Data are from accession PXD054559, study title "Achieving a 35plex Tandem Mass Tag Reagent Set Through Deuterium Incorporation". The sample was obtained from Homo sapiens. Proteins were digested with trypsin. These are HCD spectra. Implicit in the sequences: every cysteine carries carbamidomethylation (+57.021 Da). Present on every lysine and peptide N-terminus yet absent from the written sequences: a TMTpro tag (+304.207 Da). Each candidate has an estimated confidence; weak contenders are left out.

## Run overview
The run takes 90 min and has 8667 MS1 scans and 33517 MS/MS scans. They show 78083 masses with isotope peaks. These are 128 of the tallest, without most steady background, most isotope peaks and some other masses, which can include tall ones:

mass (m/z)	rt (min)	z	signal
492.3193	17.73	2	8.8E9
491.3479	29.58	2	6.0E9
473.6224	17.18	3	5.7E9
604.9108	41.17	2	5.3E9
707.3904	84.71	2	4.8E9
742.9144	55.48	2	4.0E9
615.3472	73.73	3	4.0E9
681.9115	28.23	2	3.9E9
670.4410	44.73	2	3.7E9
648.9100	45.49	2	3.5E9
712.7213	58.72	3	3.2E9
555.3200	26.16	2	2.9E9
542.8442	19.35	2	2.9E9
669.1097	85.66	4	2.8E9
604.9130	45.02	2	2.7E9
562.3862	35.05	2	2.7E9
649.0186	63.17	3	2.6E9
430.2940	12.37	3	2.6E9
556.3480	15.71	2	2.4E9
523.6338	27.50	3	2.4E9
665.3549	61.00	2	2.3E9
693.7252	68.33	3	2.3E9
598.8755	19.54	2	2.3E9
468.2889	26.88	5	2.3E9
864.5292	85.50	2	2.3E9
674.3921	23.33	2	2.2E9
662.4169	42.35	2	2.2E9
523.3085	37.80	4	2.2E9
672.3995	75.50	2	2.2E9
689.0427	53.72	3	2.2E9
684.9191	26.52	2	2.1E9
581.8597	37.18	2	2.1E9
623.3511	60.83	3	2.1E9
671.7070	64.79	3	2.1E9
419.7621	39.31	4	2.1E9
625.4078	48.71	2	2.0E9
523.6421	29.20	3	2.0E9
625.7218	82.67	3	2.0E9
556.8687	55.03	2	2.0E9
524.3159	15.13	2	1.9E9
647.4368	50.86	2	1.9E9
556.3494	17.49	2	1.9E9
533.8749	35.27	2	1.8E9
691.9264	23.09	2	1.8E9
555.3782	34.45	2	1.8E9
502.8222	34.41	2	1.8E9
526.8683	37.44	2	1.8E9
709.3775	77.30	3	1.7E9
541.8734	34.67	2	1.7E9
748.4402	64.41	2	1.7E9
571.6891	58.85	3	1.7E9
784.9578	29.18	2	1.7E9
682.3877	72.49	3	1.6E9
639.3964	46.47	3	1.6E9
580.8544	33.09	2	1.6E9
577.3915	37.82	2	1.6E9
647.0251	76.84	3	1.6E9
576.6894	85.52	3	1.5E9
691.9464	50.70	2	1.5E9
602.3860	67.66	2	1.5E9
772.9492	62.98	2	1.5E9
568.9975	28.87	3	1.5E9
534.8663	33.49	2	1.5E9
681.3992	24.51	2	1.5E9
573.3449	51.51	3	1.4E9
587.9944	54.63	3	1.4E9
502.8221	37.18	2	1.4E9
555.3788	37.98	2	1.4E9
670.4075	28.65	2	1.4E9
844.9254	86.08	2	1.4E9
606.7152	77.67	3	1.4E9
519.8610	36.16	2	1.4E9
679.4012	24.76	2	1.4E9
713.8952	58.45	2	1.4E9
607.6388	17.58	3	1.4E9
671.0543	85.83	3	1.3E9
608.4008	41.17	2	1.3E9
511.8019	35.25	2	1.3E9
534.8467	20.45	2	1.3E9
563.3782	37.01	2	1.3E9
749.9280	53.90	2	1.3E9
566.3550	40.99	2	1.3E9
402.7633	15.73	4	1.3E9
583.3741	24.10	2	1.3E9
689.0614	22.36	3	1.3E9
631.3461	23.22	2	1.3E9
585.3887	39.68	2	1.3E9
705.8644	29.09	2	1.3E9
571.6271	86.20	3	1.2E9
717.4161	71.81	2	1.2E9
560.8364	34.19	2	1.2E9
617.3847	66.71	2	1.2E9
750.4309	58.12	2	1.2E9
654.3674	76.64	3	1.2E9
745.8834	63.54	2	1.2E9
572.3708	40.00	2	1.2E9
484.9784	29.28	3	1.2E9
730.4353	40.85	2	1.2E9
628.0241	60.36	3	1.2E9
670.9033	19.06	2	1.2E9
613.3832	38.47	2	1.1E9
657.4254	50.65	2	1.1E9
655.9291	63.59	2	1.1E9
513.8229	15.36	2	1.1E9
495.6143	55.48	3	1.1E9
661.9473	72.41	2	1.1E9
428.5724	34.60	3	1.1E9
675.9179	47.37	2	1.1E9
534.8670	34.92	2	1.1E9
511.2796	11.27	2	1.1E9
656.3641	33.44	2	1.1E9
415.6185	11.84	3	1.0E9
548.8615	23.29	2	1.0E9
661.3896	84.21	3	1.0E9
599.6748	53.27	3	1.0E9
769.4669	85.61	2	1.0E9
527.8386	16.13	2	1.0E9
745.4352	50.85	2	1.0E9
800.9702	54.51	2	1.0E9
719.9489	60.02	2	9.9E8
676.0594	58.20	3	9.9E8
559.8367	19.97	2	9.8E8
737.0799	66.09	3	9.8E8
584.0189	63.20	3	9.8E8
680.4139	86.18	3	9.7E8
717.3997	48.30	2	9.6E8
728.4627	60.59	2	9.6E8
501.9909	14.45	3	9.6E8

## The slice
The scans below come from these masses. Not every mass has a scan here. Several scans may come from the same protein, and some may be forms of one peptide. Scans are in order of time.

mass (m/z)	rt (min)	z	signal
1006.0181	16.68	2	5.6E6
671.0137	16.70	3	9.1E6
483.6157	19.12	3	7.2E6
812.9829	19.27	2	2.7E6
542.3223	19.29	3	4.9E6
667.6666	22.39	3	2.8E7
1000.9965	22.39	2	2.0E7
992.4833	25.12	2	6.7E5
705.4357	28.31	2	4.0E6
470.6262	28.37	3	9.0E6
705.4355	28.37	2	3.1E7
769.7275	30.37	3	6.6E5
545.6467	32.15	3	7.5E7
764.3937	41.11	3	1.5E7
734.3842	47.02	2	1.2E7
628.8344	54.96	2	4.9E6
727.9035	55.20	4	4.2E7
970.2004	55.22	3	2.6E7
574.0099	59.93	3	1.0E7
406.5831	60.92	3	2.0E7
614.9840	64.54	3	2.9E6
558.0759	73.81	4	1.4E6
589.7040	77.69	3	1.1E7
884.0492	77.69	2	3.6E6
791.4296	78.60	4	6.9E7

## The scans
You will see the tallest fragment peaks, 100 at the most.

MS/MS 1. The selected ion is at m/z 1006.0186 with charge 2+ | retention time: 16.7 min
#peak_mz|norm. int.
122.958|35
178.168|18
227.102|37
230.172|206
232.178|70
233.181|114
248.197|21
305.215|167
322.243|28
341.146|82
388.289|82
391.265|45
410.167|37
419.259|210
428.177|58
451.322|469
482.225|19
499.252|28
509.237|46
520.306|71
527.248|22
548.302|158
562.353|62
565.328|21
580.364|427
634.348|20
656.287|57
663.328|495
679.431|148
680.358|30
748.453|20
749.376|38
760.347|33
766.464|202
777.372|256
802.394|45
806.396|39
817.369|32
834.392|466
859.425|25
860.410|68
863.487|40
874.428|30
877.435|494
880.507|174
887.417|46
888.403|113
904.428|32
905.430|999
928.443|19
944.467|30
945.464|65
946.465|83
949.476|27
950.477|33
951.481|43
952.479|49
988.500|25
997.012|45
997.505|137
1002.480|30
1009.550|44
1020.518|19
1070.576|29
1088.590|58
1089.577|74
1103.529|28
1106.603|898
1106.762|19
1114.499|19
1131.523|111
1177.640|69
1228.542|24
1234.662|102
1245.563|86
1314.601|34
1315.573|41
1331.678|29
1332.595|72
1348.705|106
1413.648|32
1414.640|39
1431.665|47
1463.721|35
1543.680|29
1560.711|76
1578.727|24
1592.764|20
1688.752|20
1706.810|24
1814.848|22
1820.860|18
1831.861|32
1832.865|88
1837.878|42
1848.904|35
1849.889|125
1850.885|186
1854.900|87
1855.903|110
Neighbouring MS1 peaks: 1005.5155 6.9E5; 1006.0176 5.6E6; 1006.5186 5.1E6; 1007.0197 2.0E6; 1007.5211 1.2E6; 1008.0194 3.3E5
Proposed sequence: NEDNGAPENSVEK - secure, 99%
From: La-related protein 4 (LARP4, Q71RC2)
Peak identities: 905.430 [b6]; 1106.603 [y7]; 663.328 [b3]; 877.435 [a6]; 451.322 [y1]; 834.392 [b5]; 580.364 [y2]; 777.372 [b4]; 419.259 [b1]; 766.464 [y4]; 880.507 [y5]; 305.215 [cleaved tag]; 548.302 [b2]; 679.431 [y3]; 997.505 [precursor-NH3++]; 888.403 [b6-NH3]; 1131.523 [b8]; 1348.705 [y10]; 1234.662 [y9]; 1245.563 [b9]; 341.146 [int PEN]; 1560.711 [b12]; 1089.577 [y7-NH3]; 1332.595 [b10]; 520.306 [a2]; 1177.640 [y8]; 562.353 [y2-H2O]; 428.177 [int PENS]; 1088.590 [y7-H2O]; 656.287 [int PENSVE]; 1431.665 [b11]; 887.417 [b6-H2O]; 997.012 [precursor-H2O++]; 391.265 [a1]; 1009.550 [y6]; 1315.573 [b10-NH3]; 863.487 [y5-NH3]; 1414.640 [b11-NH3]; 806.396 [a5]; 749.376 [a4]; 227.102 [int PE]; 1463.721 [y11]; 1314.601 [b10-H2O]; 760.347 [b4-NH3]; 1413.648 [b11-H2O]; 817.369 [b5-NH3]; 1002.480 [b7]; 1543.680 [b12-NH3]; 1331.678 [y10-NH3]; 1103.529 [a8]; 1228.542 [b9-NH3]; 527.248 [int PENSV]; 748.453 [y4-H2O]; 1592.764 [y12]; 1114.499 [b8-NH3]

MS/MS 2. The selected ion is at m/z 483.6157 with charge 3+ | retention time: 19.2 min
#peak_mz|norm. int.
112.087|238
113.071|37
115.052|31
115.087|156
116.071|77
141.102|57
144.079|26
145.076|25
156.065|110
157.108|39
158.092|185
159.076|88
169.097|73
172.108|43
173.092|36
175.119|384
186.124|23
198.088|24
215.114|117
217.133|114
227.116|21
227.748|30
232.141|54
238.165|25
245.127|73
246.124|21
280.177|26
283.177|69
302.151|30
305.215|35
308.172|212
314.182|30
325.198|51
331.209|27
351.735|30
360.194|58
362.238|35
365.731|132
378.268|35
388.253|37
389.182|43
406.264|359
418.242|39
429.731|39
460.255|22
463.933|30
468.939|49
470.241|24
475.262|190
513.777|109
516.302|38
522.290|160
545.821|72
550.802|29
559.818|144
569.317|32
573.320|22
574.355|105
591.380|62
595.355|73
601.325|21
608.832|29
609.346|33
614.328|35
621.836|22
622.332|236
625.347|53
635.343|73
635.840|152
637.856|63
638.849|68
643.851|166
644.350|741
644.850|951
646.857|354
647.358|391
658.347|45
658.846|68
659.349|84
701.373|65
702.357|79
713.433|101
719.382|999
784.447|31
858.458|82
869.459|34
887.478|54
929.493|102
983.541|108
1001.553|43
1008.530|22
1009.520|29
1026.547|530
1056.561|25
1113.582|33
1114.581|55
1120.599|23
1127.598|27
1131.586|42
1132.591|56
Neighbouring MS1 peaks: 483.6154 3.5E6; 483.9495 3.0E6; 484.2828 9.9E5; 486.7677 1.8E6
Proposed sequence: TPARPFGSVGR - secure, 99%
From: Centrosomal protein of 170 kDa protein B (CEP170B, Q9Y4F5)
Peak identities: 719.382 [y7]; 1026.547 [y10-NH3]; 175.119 [y1]; 406.264 [b1]; 112.087 [imm(R-NH3)]; 622.332 [y6]; 475.262 [y5]; 158.092 [y1-NH3]; 522.290 [y10++]; 559.818 [b8++]; 365.731 [b4++]; 215.114 [y2-NH3]; 217.133 [int PF-CO]; 513.777 [y10-NH3++]; 574.355 [b3]; 929.493 [y9-NH3]; 713.433 [b4-NH3]; 858.458 [y8-NH3]; 702.357 [y7-NH3]; 169.097 [int PA]; 245.127 [int PF]; 701.373 [y7-H2O]; 637.856 [b10++]; 360.194 [y7++]; 141.102 [int PA-CO]; 232.141 [y2]; 325.198 [int PAR]; 389.182 [int PFGS]; 157.108 [y1-H2O]; 429.731 [y8-NH3++]; 418.242 [y4]; 516.302 [b7++]; 378.268 [a1]; 305.215 [cleaved tag]; 609.346 [b9++]; 569.317 [int PARPF]; 314.182 [y3-NH3]; 302.151 [int PFG]; 331.209 [y3]

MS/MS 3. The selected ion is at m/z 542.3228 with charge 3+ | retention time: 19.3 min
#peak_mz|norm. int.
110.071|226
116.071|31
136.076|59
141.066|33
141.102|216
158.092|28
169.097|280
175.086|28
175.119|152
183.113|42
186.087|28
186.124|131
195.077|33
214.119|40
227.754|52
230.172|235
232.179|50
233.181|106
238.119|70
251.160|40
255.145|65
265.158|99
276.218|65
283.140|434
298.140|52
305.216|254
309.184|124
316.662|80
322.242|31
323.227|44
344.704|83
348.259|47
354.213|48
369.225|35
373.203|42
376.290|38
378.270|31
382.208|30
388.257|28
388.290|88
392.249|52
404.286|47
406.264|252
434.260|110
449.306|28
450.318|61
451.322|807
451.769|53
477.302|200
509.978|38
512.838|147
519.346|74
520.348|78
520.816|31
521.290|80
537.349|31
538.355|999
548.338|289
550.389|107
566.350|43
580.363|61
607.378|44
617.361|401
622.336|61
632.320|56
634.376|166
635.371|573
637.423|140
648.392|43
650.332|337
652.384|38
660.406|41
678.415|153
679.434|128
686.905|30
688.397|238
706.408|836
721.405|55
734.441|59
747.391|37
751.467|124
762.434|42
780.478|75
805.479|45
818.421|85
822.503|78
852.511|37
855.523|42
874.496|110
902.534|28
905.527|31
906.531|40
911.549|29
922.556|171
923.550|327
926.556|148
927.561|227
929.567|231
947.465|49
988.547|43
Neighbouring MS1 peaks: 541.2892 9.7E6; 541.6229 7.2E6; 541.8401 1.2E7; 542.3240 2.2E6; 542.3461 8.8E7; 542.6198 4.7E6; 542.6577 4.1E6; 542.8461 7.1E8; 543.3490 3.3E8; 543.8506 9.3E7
Proposed sequence: TAASAPANVSK - secure, 99%
From: RalBP1-associated Eps domain-containing protein 1 (REPS1, Q96D71)
Peak identities: 538.355 [y2]; 706.408 [b5]; 451.322 [y1]; 635.371 [b4]; 283.140 [int PAN]; 617.361 [b4-H2O]; 548.338 [b3]; 169.097 [int AP]; 305.216 [cleaved tag]; 406.264 [b1]; 688.397 [b5-H2O]; 141.102 [int AP-CO]; 477.302 [b2]; 678.415 [a5]; 637.423 [y3]; 186.124 [int NV-CO]; 751.467 [y4]; 874.496 [b7]; 822.503 [y5]; 520.348 [a3]; 734.441 [y4-NH3]; 451.769 [y6-NH3++]; 805.479 [y5-NH3]; 607.378 [a4]; 988.547 [b8]; 214.119 [int NV]; 378.270 [a1]; 382.208 [int PANV]; 158.092 [int AN-CO]; 186.087 [int AN]; 902.534 [y6-NH3]; 449.306 [a2]
Probable second peptide in the scan: ESEPAEEVK (3+), giving 521.290 [b2]; 550.389 [y2]; 650.332 [b3]; 679.434 [y3]; 747.391 [b4]; 818.421 [b5]; 947.465 [b6]

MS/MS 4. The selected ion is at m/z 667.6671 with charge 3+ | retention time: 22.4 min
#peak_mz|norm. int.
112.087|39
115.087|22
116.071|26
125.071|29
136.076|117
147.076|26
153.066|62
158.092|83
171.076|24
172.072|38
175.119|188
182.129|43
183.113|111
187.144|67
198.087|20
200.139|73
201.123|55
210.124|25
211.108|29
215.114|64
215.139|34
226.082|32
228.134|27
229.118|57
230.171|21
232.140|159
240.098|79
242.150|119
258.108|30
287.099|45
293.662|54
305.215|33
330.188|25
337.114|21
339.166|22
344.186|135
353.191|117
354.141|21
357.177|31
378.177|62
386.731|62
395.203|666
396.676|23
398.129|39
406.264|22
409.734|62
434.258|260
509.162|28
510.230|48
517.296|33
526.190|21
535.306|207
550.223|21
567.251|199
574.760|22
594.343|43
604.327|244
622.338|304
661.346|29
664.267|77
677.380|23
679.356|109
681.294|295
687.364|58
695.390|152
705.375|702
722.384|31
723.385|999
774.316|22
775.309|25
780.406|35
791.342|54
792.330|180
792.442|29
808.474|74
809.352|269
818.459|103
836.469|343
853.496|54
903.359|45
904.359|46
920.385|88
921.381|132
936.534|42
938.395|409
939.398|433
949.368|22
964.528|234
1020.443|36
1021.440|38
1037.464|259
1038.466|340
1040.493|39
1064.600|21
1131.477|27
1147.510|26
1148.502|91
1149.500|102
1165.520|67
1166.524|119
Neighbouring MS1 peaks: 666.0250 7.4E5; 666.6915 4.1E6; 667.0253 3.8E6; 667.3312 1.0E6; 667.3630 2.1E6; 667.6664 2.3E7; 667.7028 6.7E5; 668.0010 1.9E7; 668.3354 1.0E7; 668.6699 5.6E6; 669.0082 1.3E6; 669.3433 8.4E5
Proposed sequence: ETSTLQVEQNGDYGR - secure, 99%
From: La-related protein 4 (LARP4, Q71RC2)
Peak identities: 723.385 [b4]; 705.375 [b4-H2O]; 395.203 [y3]; 939.398 [y8 isotope]; 938.395 [y8]; 836.469 [b5]; 622.338 [b3]; 681.294 [y6]; 809.352 [y7]; 434.258 [b1]; 1037.464 [y9]; 604.327 [b3-H2O]; 964.528 [b6]; 535.306 [b2]; 567.251 [y5]; 175.119 [y1]; 792.330 [y7-NH3]; 232.140 [y2]; 695.390 [a4]; 242.150 [int LQ]; 136.076 [imm(Y)]; 818.459 [b5-H2O]; 1149.500 [y10-NH3 isotope]; 1148.502 [y10-NH3]; 920.385 [y8-H2O]; 158.092 [y1-NH3]; 240.098 [int EQ-H2O]; 664.267 [y6-NH3]; 808.474 [a5]; 200.139 [int QV-CO]; 1165.520 [y10]; 187.144 [int TL-CO]; 215.114 [y2-NH3]; 378.177 [y3-NH3]; 229.118 [int VE]; 201.123 [int VE-CO]; 791.342 [y7-H2O]; 510.230 [y4]; 287.099 [int NGD]; 594.343 [a3]; 936.534 [a6]; 112.087 [imm(R-NH3)]; 172.072 [int NG]; 1021.440 [y9-NH3 isotope]; 1020.443 [y9-NH3]; 215.139 [int TL]; 305.215 [cleaved tag]; 517.296 [b2-H2O]; 357.177 [int QVE]; 258.108 [int EQ]; 211.108 [int VE-H2O]; 228.134 [int QV]; 1147.510 [y10-H2O]; 406.264 [a1]; 339.166 [int QVE-H2O]; 550.223 [y5-NH3]

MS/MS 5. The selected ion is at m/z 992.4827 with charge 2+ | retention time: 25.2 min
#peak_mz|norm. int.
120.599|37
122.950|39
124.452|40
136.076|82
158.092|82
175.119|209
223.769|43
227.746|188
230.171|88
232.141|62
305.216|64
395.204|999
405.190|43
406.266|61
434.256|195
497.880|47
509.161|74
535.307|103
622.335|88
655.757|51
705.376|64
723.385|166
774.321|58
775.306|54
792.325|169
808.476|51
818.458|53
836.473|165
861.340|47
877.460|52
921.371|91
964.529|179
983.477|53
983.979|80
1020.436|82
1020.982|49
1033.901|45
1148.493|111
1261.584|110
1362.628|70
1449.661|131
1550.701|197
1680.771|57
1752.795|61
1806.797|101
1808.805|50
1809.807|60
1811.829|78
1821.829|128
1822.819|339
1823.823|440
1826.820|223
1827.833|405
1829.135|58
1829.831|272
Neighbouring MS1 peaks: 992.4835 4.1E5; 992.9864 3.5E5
Relative to scan 4, this peptide measures about 17.03 Da lighter. Recurring here: that scan's b2, b3, b4, b5, b6, y1, y2 and y3. Shifted by that mass: that scan's y7 to 792.325, y8 to 921.371, y9 to 1020.436, y10 to 1148.493.
Proposed sequence: ETSTLQVEQN(-nh3)GDYGR - uncertain, 55%; alternatively ETSTLQVEQ(-nh3)NGDYGR - outside chance, 20%
Too few site-determining ions to place the modification firmly.
From: La-related protein 4 (LARP4, Q71RC2), if the peptide is right
Peak identities for the first candidate: 395.204 [y3]; 175.119 [y1]; 1550.701 [y14]; 434.256 [b1]; 964.529 [b6]; 792.325 [y7]; 723.385 [b4]; 836.473 [b5]; 1449.661 [y13]; 1148.493 [y10]; 1261.584 [y11]; 535.307 [b2]; 921.371 [y8]; 622.335 [b3]; 1020.436 [y9]; 136.076 [imm(Y)]; 158.092 [y1-NH3]; 983.979 [precursor-NH3++]; 1362.628 [y12]; 305.216 [cleaved tag]; 705.376 [b4-H2O]; 232.141 [y2]; 406.266 [a1]; 774.321 [y7-H2O]; 775.306 [y7-NH3]; 818.458 [b5-H2O]; 983.477 [precursor-H2O++]; 808.476 [a5]

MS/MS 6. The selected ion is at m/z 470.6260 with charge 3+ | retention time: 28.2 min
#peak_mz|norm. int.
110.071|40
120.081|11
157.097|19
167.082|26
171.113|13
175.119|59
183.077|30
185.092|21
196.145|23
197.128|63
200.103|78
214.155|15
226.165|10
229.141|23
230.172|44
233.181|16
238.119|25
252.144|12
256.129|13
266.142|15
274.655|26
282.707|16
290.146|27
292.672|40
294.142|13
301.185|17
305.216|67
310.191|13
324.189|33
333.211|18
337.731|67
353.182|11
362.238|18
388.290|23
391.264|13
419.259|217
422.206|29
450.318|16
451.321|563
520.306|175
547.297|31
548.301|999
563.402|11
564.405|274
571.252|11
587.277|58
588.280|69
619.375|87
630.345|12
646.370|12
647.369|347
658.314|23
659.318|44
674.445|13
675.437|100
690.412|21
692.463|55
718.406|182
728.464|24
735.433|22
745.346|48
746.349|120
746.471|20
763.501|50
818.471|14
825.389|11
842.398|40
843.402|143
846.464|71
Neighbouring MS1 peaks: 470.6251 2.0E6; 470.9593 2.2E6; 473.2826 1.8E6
Proposed sequence: NEVAQLK - secure, 99%
From: Cyclic AMP-responsive element-binding protein 5 (CREB5, Q02930) (or a close relative)
Peak identities: 548.301 [b2]; 451.321 [y1]; 647.369 [b3]; 564.405 [y2]; 419.259 [b1]; 718.406 [b4]; 520.306 [a2]; 675.437 [y3-NH3]; 619.375 [a3]; 200.103 [int AQ]; 846.464 [b5]; 305.216 [cleaved tag]; 692.463 [y3]; 763.501 [y4]; 690.412 [a4]; 746.471 [y4-NH3]; 282.707 [y2++]; 818.471 [a5]; 391.264 [a1]; 171.113 [int VA]; 630.345 [b3-NH3]; 226.165 [y1++]

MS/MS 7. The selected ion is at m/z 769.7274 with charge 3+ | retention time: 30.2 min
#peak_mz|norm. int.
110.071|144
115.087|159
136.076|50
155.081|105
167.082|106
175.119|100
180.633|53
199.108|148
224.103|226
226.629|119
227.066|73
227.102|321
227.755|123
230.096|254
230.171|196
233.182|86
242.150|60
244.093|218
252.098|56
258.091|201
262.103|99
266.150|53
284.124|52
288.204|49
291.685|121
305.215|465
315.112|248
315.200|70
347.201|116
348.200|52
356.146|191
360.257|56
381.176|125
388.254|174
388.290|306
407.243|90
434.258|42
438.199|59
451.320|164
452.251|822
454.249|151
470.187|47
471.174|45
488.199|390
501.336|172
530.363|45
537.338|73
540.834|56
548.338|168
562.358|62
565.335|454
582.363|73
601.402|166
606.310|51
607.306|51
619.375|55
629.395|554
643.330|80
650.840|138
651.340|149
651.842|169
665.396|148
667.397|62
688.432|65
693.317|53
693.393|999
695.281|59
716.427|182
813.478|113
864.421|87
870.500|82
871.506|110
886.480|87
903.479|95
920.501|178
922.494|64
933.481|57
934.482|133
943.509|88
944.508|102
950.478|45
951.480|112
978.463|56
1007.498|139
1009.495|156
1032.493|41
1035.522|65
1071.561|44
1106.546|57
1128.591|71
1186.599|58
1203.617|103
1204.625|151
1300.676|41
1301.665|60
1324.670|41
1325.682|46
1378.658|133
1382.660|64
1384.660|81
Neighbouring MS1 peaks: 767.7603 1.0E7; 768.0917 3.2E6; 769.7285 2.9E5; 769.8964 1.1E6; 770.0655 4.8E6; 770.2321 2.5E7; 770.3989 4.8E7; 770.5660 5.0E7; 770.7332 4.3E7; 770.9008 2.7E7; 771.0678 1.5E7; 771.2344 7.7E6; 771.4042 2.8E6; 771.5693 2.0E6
Proposed sequence: M(ox)LQPCGPPADKPEEN - secure, 99%
From: Splicing factor 3B subunit 5 (SF3B5, Q9BWJ5)
Peak identities: 693.393 [b3]; 452.251 [b1]; 629.395 [b3-CH4SO]; 305.215 [cleaved tag]; 565.335 [b2]; 488.199 [y4]; 315.112 [int PCG]; 244.093 [y2-H2O]; 356.146 [int PEE]; 716.427 [int PADK]; 920.501 [y5]; 501.336 [b2-CH4SO]; 651.842 [y9++ 2nd isotope]; 1204.625 [y8 isotope]; 651.340 [y9++ isotope]; 665.396 [a3]; 1007.498 [b6]; 650.840 [y9++]; 381.176 [int PPAD]; 813.478 [int PPADK]; 1203.617 [y8]; 262.103 [y2]; 903.479 [y5-NH3]; 886.480 [b5-CH4SO]; 537.338 [a2]; 1035.522 [y6]; 1186.599 [y8-NH3]; 619.375 [int ADK]; 266.150 [int PPA]; 284.124 [int PAD]; 470.187 [y4-H2O]; 471.174 [y4-NH3]; 950.478 [b5]; 1300.676 [y9]

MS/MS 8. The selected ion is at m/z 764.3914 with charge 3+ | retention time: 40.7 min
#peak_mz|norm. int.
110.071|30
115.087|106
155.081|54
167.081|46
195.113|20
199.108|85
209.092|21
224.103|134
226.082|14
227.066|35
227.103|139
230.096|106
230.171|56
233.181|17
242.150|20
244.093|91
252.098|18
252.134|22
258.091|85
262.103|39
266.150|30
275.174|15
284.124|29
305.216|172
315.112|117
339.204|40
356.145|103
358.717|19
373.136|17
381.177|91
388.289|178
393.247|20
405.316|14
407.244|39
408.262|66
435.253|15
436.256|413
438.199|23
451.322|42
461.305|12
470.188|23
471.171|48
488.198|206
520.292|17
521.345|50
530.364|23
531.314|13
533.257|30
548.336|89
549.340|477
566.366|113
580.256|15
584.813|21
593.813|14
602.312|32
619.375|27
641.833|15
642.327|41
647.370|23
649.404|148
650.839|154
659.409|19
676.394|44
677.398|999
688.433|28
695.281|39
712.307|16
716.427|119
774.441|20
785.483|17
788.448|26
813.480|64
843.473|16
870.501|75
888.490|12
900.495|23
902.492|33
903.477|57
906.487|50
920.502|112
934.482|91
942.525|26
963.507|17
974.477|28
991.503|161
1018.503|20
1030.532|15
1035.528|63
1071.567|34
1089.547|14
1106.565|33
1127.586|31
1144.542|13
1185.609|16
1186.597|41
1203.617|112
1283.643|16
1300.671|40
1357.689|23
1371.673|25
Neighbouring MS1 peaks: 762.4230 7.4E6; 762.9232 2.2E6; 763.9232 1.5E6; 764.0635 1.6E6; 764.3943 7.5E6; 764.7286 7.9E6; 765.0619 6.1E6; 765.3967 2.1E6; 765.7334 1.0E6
Relative to scan 7, this peptide measures about 16.01 Da lighter. The peaks in common include scan 7's y2, y4, y5, y6, y8, y9 and y9++. Shifted by that mass: scan 7's b2 to 549.340, b3 to 677.398, b5 to 934.482, b6 to 991.503.
Proposed sequence: MLQPCGPPADKPEEN - secure, 99%
From: Splicing factor 3B subunit 5 (SF3B5, Q9BWJ5)
Peak identities: 677.398 [b3]; 549.340 [b2]; 436.256 [b1]; 488.198 [y4]; 305.216 [cleaved tag]; 991.503 [b6]; 650.839 [y9++]; 649.404 [a3]; 227.103 [int PE]; 716.427 [int PADK]; 315.112 [int PCG]; 1203.617 [y8]; 920.502 [y5]; 230.096 [int PC-CO]; 356.145 [int PEE]; 244.093 [y2-H2O]; 381.177 [int PPAD]; 934.482 [b5]; 548.336 [int DK]; 199.108 [int PE-CO]; 258.091 [int PC]; 408.262 [a1]; 813.480 [int PPADK]; 1035.528 [y6]; 903.477 [y5-NH3]; 155.081 [int GP]; 906.487 [a5]; 521.345 [a2]; 471.171 [y4-NH3]; 1186.597 [y8-NH3]; 642.327 [y9-NH3++]; 1300.671 [y9]; 339.204 [int LQP]; 262.103 [y2]; 902.492 [b11++]; 1106.565 [y7]; 602.312 [y8++]; 266.150 [int PPA]; 284.124 [int PAD]; 974.477 [b6-NH3]; 619.375 [int ADK]; 788.448 [int KPEE]; 942.525 [int PADKPE]; 1371.673 [b10]; 470.188 [y4-H2O]; 530.364 [int KP]; 1357.689 [y10]; 252.134 [int GPP]; 209.092 [int PE-H2O]; 242.150 [int LQ]; 1018.503 [y6-NH3]; 195.113 [int PP]; 659.409 [int KPE]; 373.136 [y3-H2O]; 963.507 [a6]; 1185.609 [b8]; 1283.643 [y9-NH3]; 580.256 [int PCGPPA]; 641.833 [y9-H2O++]; 1089.547 [y7-NH3]

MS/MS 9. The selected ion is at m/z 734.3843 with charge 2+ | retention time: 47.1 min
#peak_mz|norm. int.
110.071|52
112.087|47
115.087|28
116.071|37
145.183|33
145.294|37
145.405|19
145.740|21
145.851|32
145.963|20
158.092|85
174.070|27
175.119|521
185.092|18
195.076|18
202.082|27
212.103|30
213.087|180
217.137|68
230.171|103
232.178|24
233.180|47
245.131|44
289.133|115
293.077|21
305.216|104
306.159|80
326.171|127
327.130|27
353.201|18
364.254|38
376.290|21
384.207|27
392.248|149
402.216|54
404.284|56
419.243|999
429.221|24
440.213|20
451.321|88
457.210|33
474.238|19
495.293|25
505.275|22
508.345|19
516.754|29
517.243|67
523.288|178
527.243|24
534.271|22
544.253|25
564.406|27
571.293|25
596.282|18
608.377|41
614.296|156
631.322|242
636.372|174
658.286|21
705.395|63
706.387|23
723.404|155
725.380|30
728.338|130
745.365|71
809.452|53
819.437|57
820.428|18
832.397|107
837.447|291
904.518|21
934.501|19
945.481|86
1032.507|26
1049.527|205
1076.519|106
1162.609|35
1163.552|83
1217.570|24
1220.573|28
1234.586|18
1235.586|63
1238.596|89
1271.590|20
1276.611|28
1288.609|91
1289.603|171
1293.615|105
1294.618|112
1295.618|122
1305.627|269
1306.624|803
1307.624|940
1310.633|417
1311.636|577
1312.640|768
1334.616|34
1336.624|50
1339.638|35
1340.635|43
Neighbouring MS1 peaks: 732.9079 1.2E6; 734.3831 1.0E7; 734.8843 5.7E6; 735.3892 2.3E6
Proposed sequence: SMLSNPDLMR - secure, 99%
From: Ubiquilin-1 (UBQLN1, Q9UMX0) (or a close relative)
Peak identities: 419.243 [y3]; 175.119 [y1]; 837.447 [b5]; 631.322 [y5]; 1049.527 [b7]; 523.288 [b2]; 636.372 [b3]; 614.296 [y5-NH3]; 723.404 [b4]; 392.248 [b1]; 728.338 [y6-NH3]; 326.171 [int PDL]; 289.133 [y2-NH3]; 832.397 [y7]; 1076.519 [y9]; 305.216 [cleaved tag]; 945.481 [y8]; 158.092 [y1-NH3]; 306.159 [y2]; 745.365 [y6]; 517.243 [y4-NH3]; 705.395 [b4-H2O]; 819.437 [b5-H2O]; 402.216 [y3-NH3]; 809.452 [a5]; 112.087 [imm(R-NH3)]; 608.377 [a3]; 364.254 [a1]; 1162.609 [b8]; 457.210 [int PDLM]; 725.380 [precursor-H2O++]; 327.130 [int NPD]; 1032.507 [b7-NH3]; 495.293 [a2]; 505.275 [b2-H2O]; 534.271 [y4]; 440.213 [int NPDL]; 934.501 [b6]

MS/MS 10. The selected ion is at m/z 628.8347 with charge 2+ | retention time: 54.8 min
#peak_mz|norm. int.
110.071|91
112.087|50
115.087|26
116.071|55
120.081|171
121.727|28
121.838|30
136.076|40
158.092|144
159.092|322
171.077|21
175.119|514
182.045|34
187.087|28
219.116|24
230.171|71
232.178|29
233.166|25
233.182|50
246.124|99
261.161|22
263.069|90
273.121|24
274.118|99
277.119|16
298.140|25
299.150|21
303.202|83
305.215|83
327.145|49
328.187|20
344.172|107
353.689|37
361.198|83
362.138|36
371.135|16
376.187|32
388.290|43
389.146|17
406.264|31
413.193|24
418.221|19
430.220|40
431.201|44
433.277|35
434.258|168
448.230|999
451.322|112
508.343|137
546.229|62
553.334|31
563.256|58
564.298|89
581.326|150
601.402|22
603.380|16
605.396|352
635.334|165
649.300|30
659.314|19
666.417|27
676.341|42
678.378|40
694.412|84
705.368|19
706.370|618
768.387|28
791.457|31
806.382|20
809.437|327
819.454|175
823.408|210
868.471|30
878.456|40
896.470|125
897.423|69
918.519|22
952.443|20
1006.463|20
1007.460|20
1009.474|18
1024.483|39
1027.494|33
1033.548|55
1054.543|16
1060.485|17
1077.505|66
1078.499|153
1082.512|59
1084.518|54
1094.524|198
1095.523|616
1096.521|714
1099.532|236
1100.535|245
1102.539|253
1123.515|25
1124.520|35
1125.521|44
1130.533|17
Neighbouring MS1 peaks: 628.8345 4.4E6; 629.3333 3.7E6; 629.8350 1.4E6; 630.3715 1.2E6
Proposed sequence: EFLDSWR - secure, 99%
From: DNA ligase 4 (LIG4, P49917)
Peak identities: 448.230 [y3]; 175.119 [y1]; 809.437 [b4]; 159.092 [imm(W)]; 823.408 [y6]; 120.081 [imm(F)]; 434.258 [b1]; 581.326 [b2]; 158.092 [y1-NH3]; 896.470 [b5]; 344.172 [y2-NH3]; 694.412 [b3]; 361.198 [y2]; 305.215 [cleaved tag]; 546.229 [y4-NH3]; 563.256 [y4]; 112.087 [imm(R-NH3)]; 431.201 [y3-NH3]; 676.341 [y5]; 878.456 [b5-H2O]; 430.220 [y3-H2O]; 376.187 [int FLD]; 406.264 [a1]; 553.334 [a2]; 868.471 [a5]; 666.417 [a3]; 806.382 [y6-NH3]; 659.314 [y5-NH3]; 389.146 [int DSW]; 371.135 [int DSW-H2O]

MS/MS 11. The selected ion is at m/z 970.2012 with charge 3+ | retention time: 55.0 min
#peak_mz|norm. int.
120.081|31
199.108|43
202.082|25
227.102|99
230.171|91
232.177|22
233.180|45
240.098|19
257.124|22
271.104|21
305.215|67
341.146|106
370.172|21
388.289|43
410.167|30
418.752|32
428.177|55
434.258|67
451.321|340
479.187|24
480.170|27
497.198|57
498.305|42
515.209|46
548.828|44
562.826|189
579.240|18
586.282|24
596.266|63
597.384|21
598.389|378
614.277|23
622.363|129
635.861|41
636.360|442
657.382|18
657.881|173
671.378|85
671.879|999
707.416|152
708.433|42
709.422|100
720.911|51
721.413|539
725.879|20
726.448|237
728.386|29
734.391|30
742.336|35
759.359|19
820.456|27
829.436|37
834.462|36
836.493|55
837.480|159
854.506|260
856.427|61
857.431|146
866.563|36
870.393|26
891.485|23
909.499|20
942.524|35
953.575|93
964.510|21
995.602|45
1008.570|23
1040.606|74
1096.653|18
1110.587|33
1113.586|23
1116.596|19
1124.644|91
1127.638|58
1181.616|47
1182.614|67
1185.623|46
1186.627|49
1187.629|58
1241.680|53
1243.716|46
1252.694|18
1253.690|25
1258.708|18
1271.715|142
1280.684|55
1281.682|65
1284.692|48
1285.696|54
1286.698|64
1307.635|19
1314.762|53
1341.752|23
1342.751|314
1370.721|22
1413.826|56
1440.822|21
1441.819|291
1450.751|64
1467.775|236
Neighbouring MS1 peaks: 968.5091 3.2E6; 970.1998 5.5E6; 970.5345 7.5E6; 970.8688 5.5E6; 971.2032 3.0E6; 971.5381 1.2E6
Proposed sequence: EKEEFAVPENSSVQQFK - secure, 99%
From: Ubiquilin-1 (UBQLN1, Q9UMX0) (or a close relative)
Peak identities: 671.879 [b6++]; 721.413 [b7++]; 636.360 [b5++]; 598.389 [y2]; 451.321 [y1]; 1342.751 [b6]; 1441.819 [b7]; 854.506 [y4]; 726.448 [y3]; 1467.775 [y10]; 562.826 [b4++]; 837.480 [y4-NH3]; 1271.715 [b5]; 341.146 [int PEN]; 709.422 [y3-NH3]; 227.102 [int PE]; 953.575 [y5]; 1124.644 [b4]; 1040.606 [y6]; 305.215 [cleaved tag]; 434.258 [b1]; 1450.751 [y10-NH3]; 1127.638 [y7]; 1413.826 [a7]; 428.177 [int PENS]; 836.493 [y4-H2O]; 1241.680 [y8]; 1314.762 [a6]; 515.209 [int PENSS]; 1243.716 [a5]; 995.602 [b3]; 199.108 [int PE-CO]; 498.305 [b3++]; 708.433 [y3-H2O]; 834.462 [b9++]; 866.563 [b2]; 120.081 [imm(F)]; 734.391 [y10++]; 202.082 [int NS]; 614.277 [int PENSSV]; 891.485 [b10++]; 257.124 [int QQ]; 1370.721 [y9]; 725.879 [y10-NH3++]; 1096.653 [a4]

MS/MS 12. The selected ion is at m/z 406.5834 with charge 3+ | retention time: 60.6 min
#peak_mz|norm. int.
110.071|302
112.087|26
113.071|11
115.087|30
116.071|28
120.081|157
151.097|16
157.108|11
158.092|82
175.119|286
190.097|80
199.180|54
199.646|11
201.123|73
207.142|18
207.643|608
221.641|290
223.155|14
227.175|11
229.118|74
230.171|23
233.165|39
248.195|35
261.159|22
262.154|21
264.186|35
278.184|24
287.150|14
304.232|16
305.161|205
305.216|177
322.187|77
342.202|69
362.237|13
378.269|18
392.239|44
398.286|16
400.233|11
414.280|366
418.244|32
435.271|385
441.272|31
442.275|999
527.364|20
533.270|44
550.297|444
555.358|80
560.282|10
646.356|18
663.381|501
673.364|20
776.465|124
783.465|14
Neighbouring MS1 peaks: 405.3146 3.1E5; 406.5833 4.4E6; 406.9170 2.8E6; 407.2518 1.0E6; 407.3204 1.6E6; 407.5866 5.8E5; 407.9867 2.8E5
Proposed sequence: HILDIFR - secure, 99%
From: Histone lysine demethylase PHF8 (PHF8, Q9UPP1)
Peak identities: 442.275 [b1]; 663.381 [y5]; 550.297 [y4]; 435.271 [y3]; 414.280 [a1]; 110.071 [imm(H)]; 221.641 [b1++]; 175.119 [y1]; 305.161 [y2-NH3]; 305.216 [cleaved tag]; 120.081 [imm(F)]; 776.465 [y6]; 158.092 [y1-NH3]; 555.358 [b2]; 322.187 [y2]; 229.118 [int LD]; 201.123 [int LD-CO]; 342.202 [int ILD]; 199.180 [int IL-CO]; 392.239 [b4++]; 533.270 [y4-NH3]; 233.165 [int IF-CO]; 418.244 [y3-NH3]; 112.087 [imm(R-NH3)]; 278.184 [b2++]; 261.159 [int IF]; 527.364 [a2]; 646.356 [y5-NH3]; 783.465 [b4]; 157.108 [y1-H2O]; 227.175 [int IL]

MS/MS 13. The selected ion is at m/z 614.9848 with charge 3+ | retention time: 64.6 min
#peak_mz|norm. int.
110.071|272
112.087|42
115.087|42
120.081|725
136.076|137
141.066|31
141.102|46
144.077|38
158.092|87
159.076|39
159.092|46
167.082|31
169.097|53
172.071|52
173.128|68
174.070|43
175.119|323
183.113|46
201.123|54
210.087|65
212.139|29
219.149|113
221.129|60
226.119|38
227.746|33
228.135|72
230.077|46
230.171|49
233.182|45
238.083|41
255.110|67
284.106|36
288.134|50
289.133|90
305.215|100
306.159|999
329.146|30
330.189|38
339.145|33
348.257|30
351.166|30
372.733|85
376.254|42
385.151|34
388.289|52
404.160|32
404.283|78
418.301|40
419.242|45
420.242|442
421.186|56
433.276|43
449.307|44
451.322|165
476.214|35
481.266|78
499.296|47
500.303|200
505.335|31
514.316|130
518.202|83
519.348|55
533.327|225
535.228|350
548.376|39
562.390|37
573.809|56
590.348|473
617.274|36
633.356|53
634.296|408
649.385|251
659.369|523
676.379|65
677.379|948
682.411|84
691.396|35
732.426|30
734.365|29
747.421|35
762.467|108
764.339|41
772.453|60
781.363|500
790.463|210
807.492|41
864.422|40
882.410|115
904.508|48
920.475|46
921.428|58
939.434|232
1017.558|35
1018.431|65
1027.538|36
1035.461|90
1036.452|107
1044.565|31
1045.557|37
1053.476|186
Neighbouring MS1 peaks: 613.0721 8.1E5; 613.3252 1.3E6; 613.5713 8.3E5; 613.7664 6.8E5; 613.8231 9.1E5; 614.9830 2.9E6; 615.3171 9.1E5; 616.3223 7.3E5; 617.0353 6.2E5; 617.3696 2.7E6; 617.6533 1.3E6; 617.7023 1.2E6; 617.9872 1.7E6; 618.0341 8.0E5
Proposed sequence: DLGSLNGTFVNDMR - secure, 99%
From: Centrosomal protein of 170 kDa protein B (CEP170B, Q9Y4F5)
Peak identities: 306.159 [y2]; 677.379 [b4]; 120.081 [imm(F)]; 659.369 [b4-H2O]; 781.363 [y6]; 590.348 [b3]; 420.242 [b1]; 634.296 [y5]; 535.228 [y4]; 175.119 [y1]; 649.385 [a4]; 939.434 [y8]; 533.327 [b2]; 790.463 [b5]; 1053.476 [y9]; 882.410 [y7]; 762.467 [a5]; 1036.452 [y9-NH3]; 305.215 [cleaved tag]; 289.133 [y2-NH3]; 1035.461 [y9-H2O]; 158.092 [y1-NH3]; 518.202 [y4-NH3]; 228.135 [int LN]; 173.128 [int SL-CO]; 772.453 [b5-H2O]; 921.428 [y8-H2O]; 421.186 [y3]; 201.123 [int SL]; 172.071 [int NG]; 904.508 [b6]; 183.113 [int SL-H2O]; 230.077 [int ND]; 112.087 [imm(R-NH3)]; 764.339 [y6-NH3]; 159.076 [int GT]; 144.077 [int NG-CO]; 1045.557 [b8-NH3]; 617.274 [y5-NH3]; 476.214 [int FVND]; 404.160 [y3-NH3]; 141.066 [int GT-H2O]; 505.335 [a2]; 1044.565 [b8-H2O]; 329.146 [int VND]

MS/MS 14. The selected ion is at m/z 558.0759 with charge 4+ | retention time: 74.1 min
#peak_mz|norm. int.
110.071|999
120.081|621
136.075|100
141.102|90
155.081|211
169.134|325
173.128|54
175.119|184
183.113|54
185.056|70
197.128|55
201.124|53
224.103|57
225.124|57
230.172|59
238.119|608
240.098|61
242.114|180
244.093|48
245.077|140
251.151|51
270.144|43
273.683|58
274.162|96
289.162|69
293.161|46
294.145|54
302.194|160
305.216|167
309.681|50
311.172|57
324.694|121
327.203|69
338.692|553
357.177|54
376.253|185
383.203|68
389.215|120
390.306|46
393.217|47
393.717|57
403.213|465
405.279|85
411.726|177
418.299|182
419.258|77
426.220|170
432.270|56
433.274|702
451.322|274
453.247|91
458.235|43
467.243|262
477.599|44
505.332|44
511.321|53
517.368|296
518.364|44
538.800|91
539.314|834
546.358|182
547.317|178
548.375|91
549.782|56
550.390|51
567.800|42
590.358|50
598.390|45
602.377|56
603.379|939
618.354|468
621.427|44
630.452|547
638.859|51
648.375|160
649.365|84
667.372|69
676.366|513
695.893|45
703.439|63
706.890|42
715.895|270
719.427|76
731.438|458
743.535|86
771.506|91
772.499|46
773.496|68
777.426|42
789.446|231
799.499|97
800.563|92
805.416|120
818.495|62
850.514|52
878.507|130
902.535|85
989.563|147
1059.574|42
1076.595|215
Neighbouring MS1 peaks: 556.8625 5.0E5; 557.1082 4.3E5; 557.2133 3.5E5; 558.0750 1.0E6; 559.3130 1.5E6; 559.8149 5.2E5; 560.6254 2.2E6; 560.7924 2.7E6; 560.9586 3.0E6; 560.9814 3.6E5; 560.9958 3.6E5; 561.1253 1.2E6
Proposed sequence: QIGPVPGSLSSLLHLHNR - secure, 99%
From: Cyclic AMP-responsive element-binding protein 5 (CREB5, Q02930)
Peak identities: 110.071 [imm(H)]; 603.379 [b3]; 433.274 [b1]; 676.366 [y5]; 169.134 [int PV-CO]; 715.895 [y13++]; 789.446 [y6]; 1076.595 [y9]; 155.081 [int GP]; 175.119 [y1]; 546.358 [b2]; 242.114 [int PGS]; 426.220 [y3]; 305.216 [cleaved tag]; 989.563 [y8]; 799.499 [b5]; 771.506 [a5]; 538.800 [y9++]; 405.279 [a1]; 902.535 [y7]; 289.162 [y2]; 667.372 [y12++]; 224.103 [int PGS-H2O]; 197.128 [int PV]; 183.113 [int SL-H2O]; 173.128 [int SL-CO]; 201.124 [int SL]; 251.151 [int LH]; 638.859 [y11++]; 518.364 [a2]; 477.599 [y13+++]; 706.890 [y13-H2O++]; 1059.574 [y9-NH3]

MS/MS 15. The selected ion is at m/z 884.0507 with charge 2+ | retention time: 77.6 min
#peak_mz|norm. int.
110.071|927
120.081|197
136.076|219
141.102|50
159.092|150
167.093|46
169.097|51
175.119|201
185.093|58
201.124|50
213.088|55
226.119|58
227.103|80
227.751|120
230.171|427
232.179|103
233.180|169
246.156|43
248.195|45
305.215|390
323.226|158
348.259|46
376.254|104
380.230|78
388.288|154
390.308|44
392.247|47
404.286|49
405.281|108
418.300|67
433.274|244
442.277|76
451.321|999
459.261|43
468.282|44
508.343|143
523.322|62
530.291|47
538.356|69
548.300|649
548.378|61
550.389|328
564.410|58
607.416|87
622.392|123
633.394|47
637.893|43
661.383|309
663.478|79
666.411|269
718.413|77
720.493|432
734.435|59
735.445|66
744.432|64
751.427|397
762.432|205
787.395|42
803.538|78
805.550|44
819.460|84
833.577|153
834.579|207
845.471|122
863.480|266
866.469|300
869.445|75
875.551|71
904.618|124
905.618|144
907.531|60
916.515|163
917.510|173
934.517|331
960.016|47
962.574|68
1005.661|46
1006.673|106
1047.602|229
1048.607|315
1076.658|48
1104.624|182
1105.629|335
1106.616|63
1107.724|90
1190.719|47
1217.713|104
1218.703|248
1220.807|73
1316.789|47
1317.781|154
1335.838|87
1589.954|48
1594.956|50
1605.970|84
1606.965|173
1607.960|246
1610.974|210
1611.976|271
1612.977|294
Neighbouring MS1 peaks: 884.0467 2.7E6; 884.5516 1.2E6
Proposed sequence: QDLTTALGLVK - secure, 99%
From: Rho guanine nucleotide exchange factor 2 (ARHGEF2, Q92974)
Peak identities: 451.321 [y1]; 548.300 [b2]; 720.493 [y4]; 305.215 [cleaved tag]; 934.517 [b6]; 550.389 [y2]; 661.383 [b3]; 863.480 [b5]; 433.274 [b1]; 1047.602 [b7]; 762.432 [b4]; 1104.624 [b8]; 916.515 [b6-H2O]; 1317.781 [y10-NH3]; 833.577 [y5]; 904.618 [y6]; 845.471 [b5-H2O]; 405.281 [a1]; 1217.713 [b9]; 663.478 [y3]; 734.435 [a4]; 530.291 [b2-H2O]; 633.394 [a3]; 1316.789 [b10]; 1005.661 [y7]

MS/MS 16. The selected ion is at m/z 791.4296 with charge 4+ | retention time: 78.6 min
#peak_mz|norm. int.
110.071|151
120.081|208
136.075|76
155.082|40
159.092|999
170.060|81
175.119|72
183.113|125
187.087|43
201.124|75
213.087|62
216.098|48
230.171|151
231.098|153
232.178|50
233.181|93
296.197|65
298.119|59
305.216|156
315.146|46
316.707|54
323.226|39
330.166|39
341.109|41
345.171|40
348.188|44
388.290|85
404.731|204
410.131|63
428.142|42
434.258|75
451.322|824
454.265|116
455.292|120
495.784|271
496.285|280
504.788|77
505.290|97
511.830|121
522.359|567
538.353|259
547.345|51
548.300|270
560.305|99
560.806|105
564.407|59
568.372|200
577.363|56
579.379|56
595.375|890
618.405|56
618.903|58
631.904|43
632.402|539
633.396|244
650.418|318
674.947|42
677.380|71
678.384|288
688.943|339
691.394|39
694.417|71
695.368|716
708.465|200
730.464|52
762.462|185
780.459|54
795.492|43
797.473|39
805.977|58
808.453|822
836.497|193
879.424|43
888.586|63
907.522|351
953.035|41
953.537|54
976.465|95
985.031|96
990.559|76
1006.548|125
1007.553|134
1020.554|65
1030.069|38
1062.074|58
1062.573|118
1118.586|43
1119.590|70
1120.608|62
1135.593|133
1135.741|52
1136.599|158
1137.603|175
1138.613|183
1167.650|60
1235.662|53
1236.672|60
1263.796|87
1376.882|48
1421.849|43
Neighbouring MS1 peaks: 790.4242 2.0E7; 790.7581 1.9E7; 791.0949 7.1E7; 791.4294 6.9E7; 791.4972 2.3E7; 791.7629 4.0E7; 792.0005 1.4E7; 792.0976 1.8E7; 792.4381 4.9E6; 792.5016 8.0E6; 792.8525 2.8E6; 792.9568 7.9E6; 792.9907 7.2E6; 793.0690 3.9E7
Proposed sequence: KGDILQIM(ox)SQDDATWWQAK - secure, 99%
From: MAGUK p55 subfamily member 7 (MPP7, Q5T2T1)
Peak identities: 159.092 [imm(W)]; 451.322 [y1]; 522.359 [y2]; 632.402 [b6++]; 688.943 [b7++]; 650.418 [y3]; 633.396 [y3-NH3]; 568.372 [b5++]; 836.497 [y4]; 762.462 [b8++]; 305.216 [cleaved tag]; 511.830 [b4++]; 455.292 [b3++]; 1062.573 [b14-NH3++]; 985.031 [b12++]; 1263.796 [b6]; 1020.554 [b13++]; 805.977 [b9++]; 1062.074 [b14-H2O++]; 1135.741 [b5]; 1376.882 [b7]; 1118.586 [y16-H2O++]; 797.473 [b9-NH3++]

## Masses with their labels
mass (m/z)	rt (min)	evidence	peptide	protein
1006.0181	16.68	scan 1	NEDNGAPENSVEK	LARP4
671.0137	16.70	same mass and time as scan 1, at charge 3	NEDNGAPENSVEK	LARP4
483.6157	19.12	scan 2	TPARPFGSVGR	CEP170B
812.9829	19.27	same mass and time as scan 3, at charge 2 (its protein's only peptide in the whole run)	TAASAPANVSK	REPS1 (rests on one peptide)
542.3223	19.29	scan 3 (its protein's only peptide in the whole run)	TAASAPANVSK	REPS1 (rests on one peptide)
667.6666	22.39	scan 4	ETSTLQVEQNGDYGR	LARP4
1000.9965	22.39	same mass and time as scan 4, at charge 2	ETSTLQVEQNGDYGR	LARP4
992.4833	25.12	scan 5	ETSTLQVEQN(-nh3)GDYGR (uncertain)	LARP4, if the peptide is right
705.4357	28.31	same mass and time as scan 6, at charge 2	NEVAQLK	CREB5 (or a close relative)
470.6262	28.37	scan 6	NEVAQLK	CREB5 (or a close relative)
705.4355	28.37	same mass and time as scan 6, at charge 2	NEVAQLK	CREB5 (or a close relative)
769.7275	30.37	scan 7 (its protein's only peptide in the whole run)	M(ox)LQPCGPPADKPEEN	SF3B5 (rests on one peptide)
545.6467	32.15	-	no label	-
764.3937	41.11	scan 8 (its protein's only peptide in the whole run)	MLQPCGPPADKPEEN	SF3B5 (rests on one peptide)
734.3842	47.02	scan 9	SMLSNPDLMR	UBQLN1 (or a close relative)
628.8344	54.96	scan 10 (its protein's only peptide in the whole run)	EFLDSWR	LIG4 (rests on one peptide)
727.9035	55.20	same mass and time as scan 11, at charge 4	EKEEFAVPENSSVQQFK	UBQLN1 (or a close relative)
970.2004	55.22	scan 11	EKEEFAVPENSSVQQFK	UBQLN1 (or a close relative)
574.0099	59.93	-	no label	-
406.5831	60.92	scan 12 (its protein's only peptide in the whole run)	HILDIFR	PHF8 (rests on one peptide)
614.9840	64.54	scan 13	DLGSLNGTFVNDMR	CEP170B
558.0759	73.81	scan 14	QIGPVPGSLSSLLHLHNR	CREB5
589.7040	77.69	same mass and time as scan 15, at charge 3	QDLTTALGLVK	ARHGEF2
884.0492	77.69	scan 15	QDLTTALGLVK	ARHGEF2
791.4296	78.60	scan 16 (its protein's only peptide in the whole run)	KGDILQIM(ox)SQDDATWWQAK	MPP7 (rests on one peptide)

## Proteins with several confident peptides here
- Scans 1 and 4: 2 peptides of La-related protein 4 (LARP4, Q71RC2). These scans cover residues 429-443 and 651-663 of its 724 residues. Scan 5 may belong here too.
- Scans 2 and 13: 2 peptides of Centrosomal protein of 170 kDa protein B (CEP170B, Q9Y4F5). These scans cover residues 59-72 and 485-495 of its 1589 residues.
- Scans 6 and 14: 2 peptides of Cyclic AMP-responsive element-binding protein 5 (CREB5, Q02930). These scans cover residues 153-170 and 426-432 of its 508 residues. 1 of the peptides could also come from a close relative.
- Scans 9 and 11: 2 peptides of Ubiquilin-1 (UBQLN1, Q9UMX0). These scans cover residues 46-62 and 197-206 of its 589 residues. Each could also come from a close relative.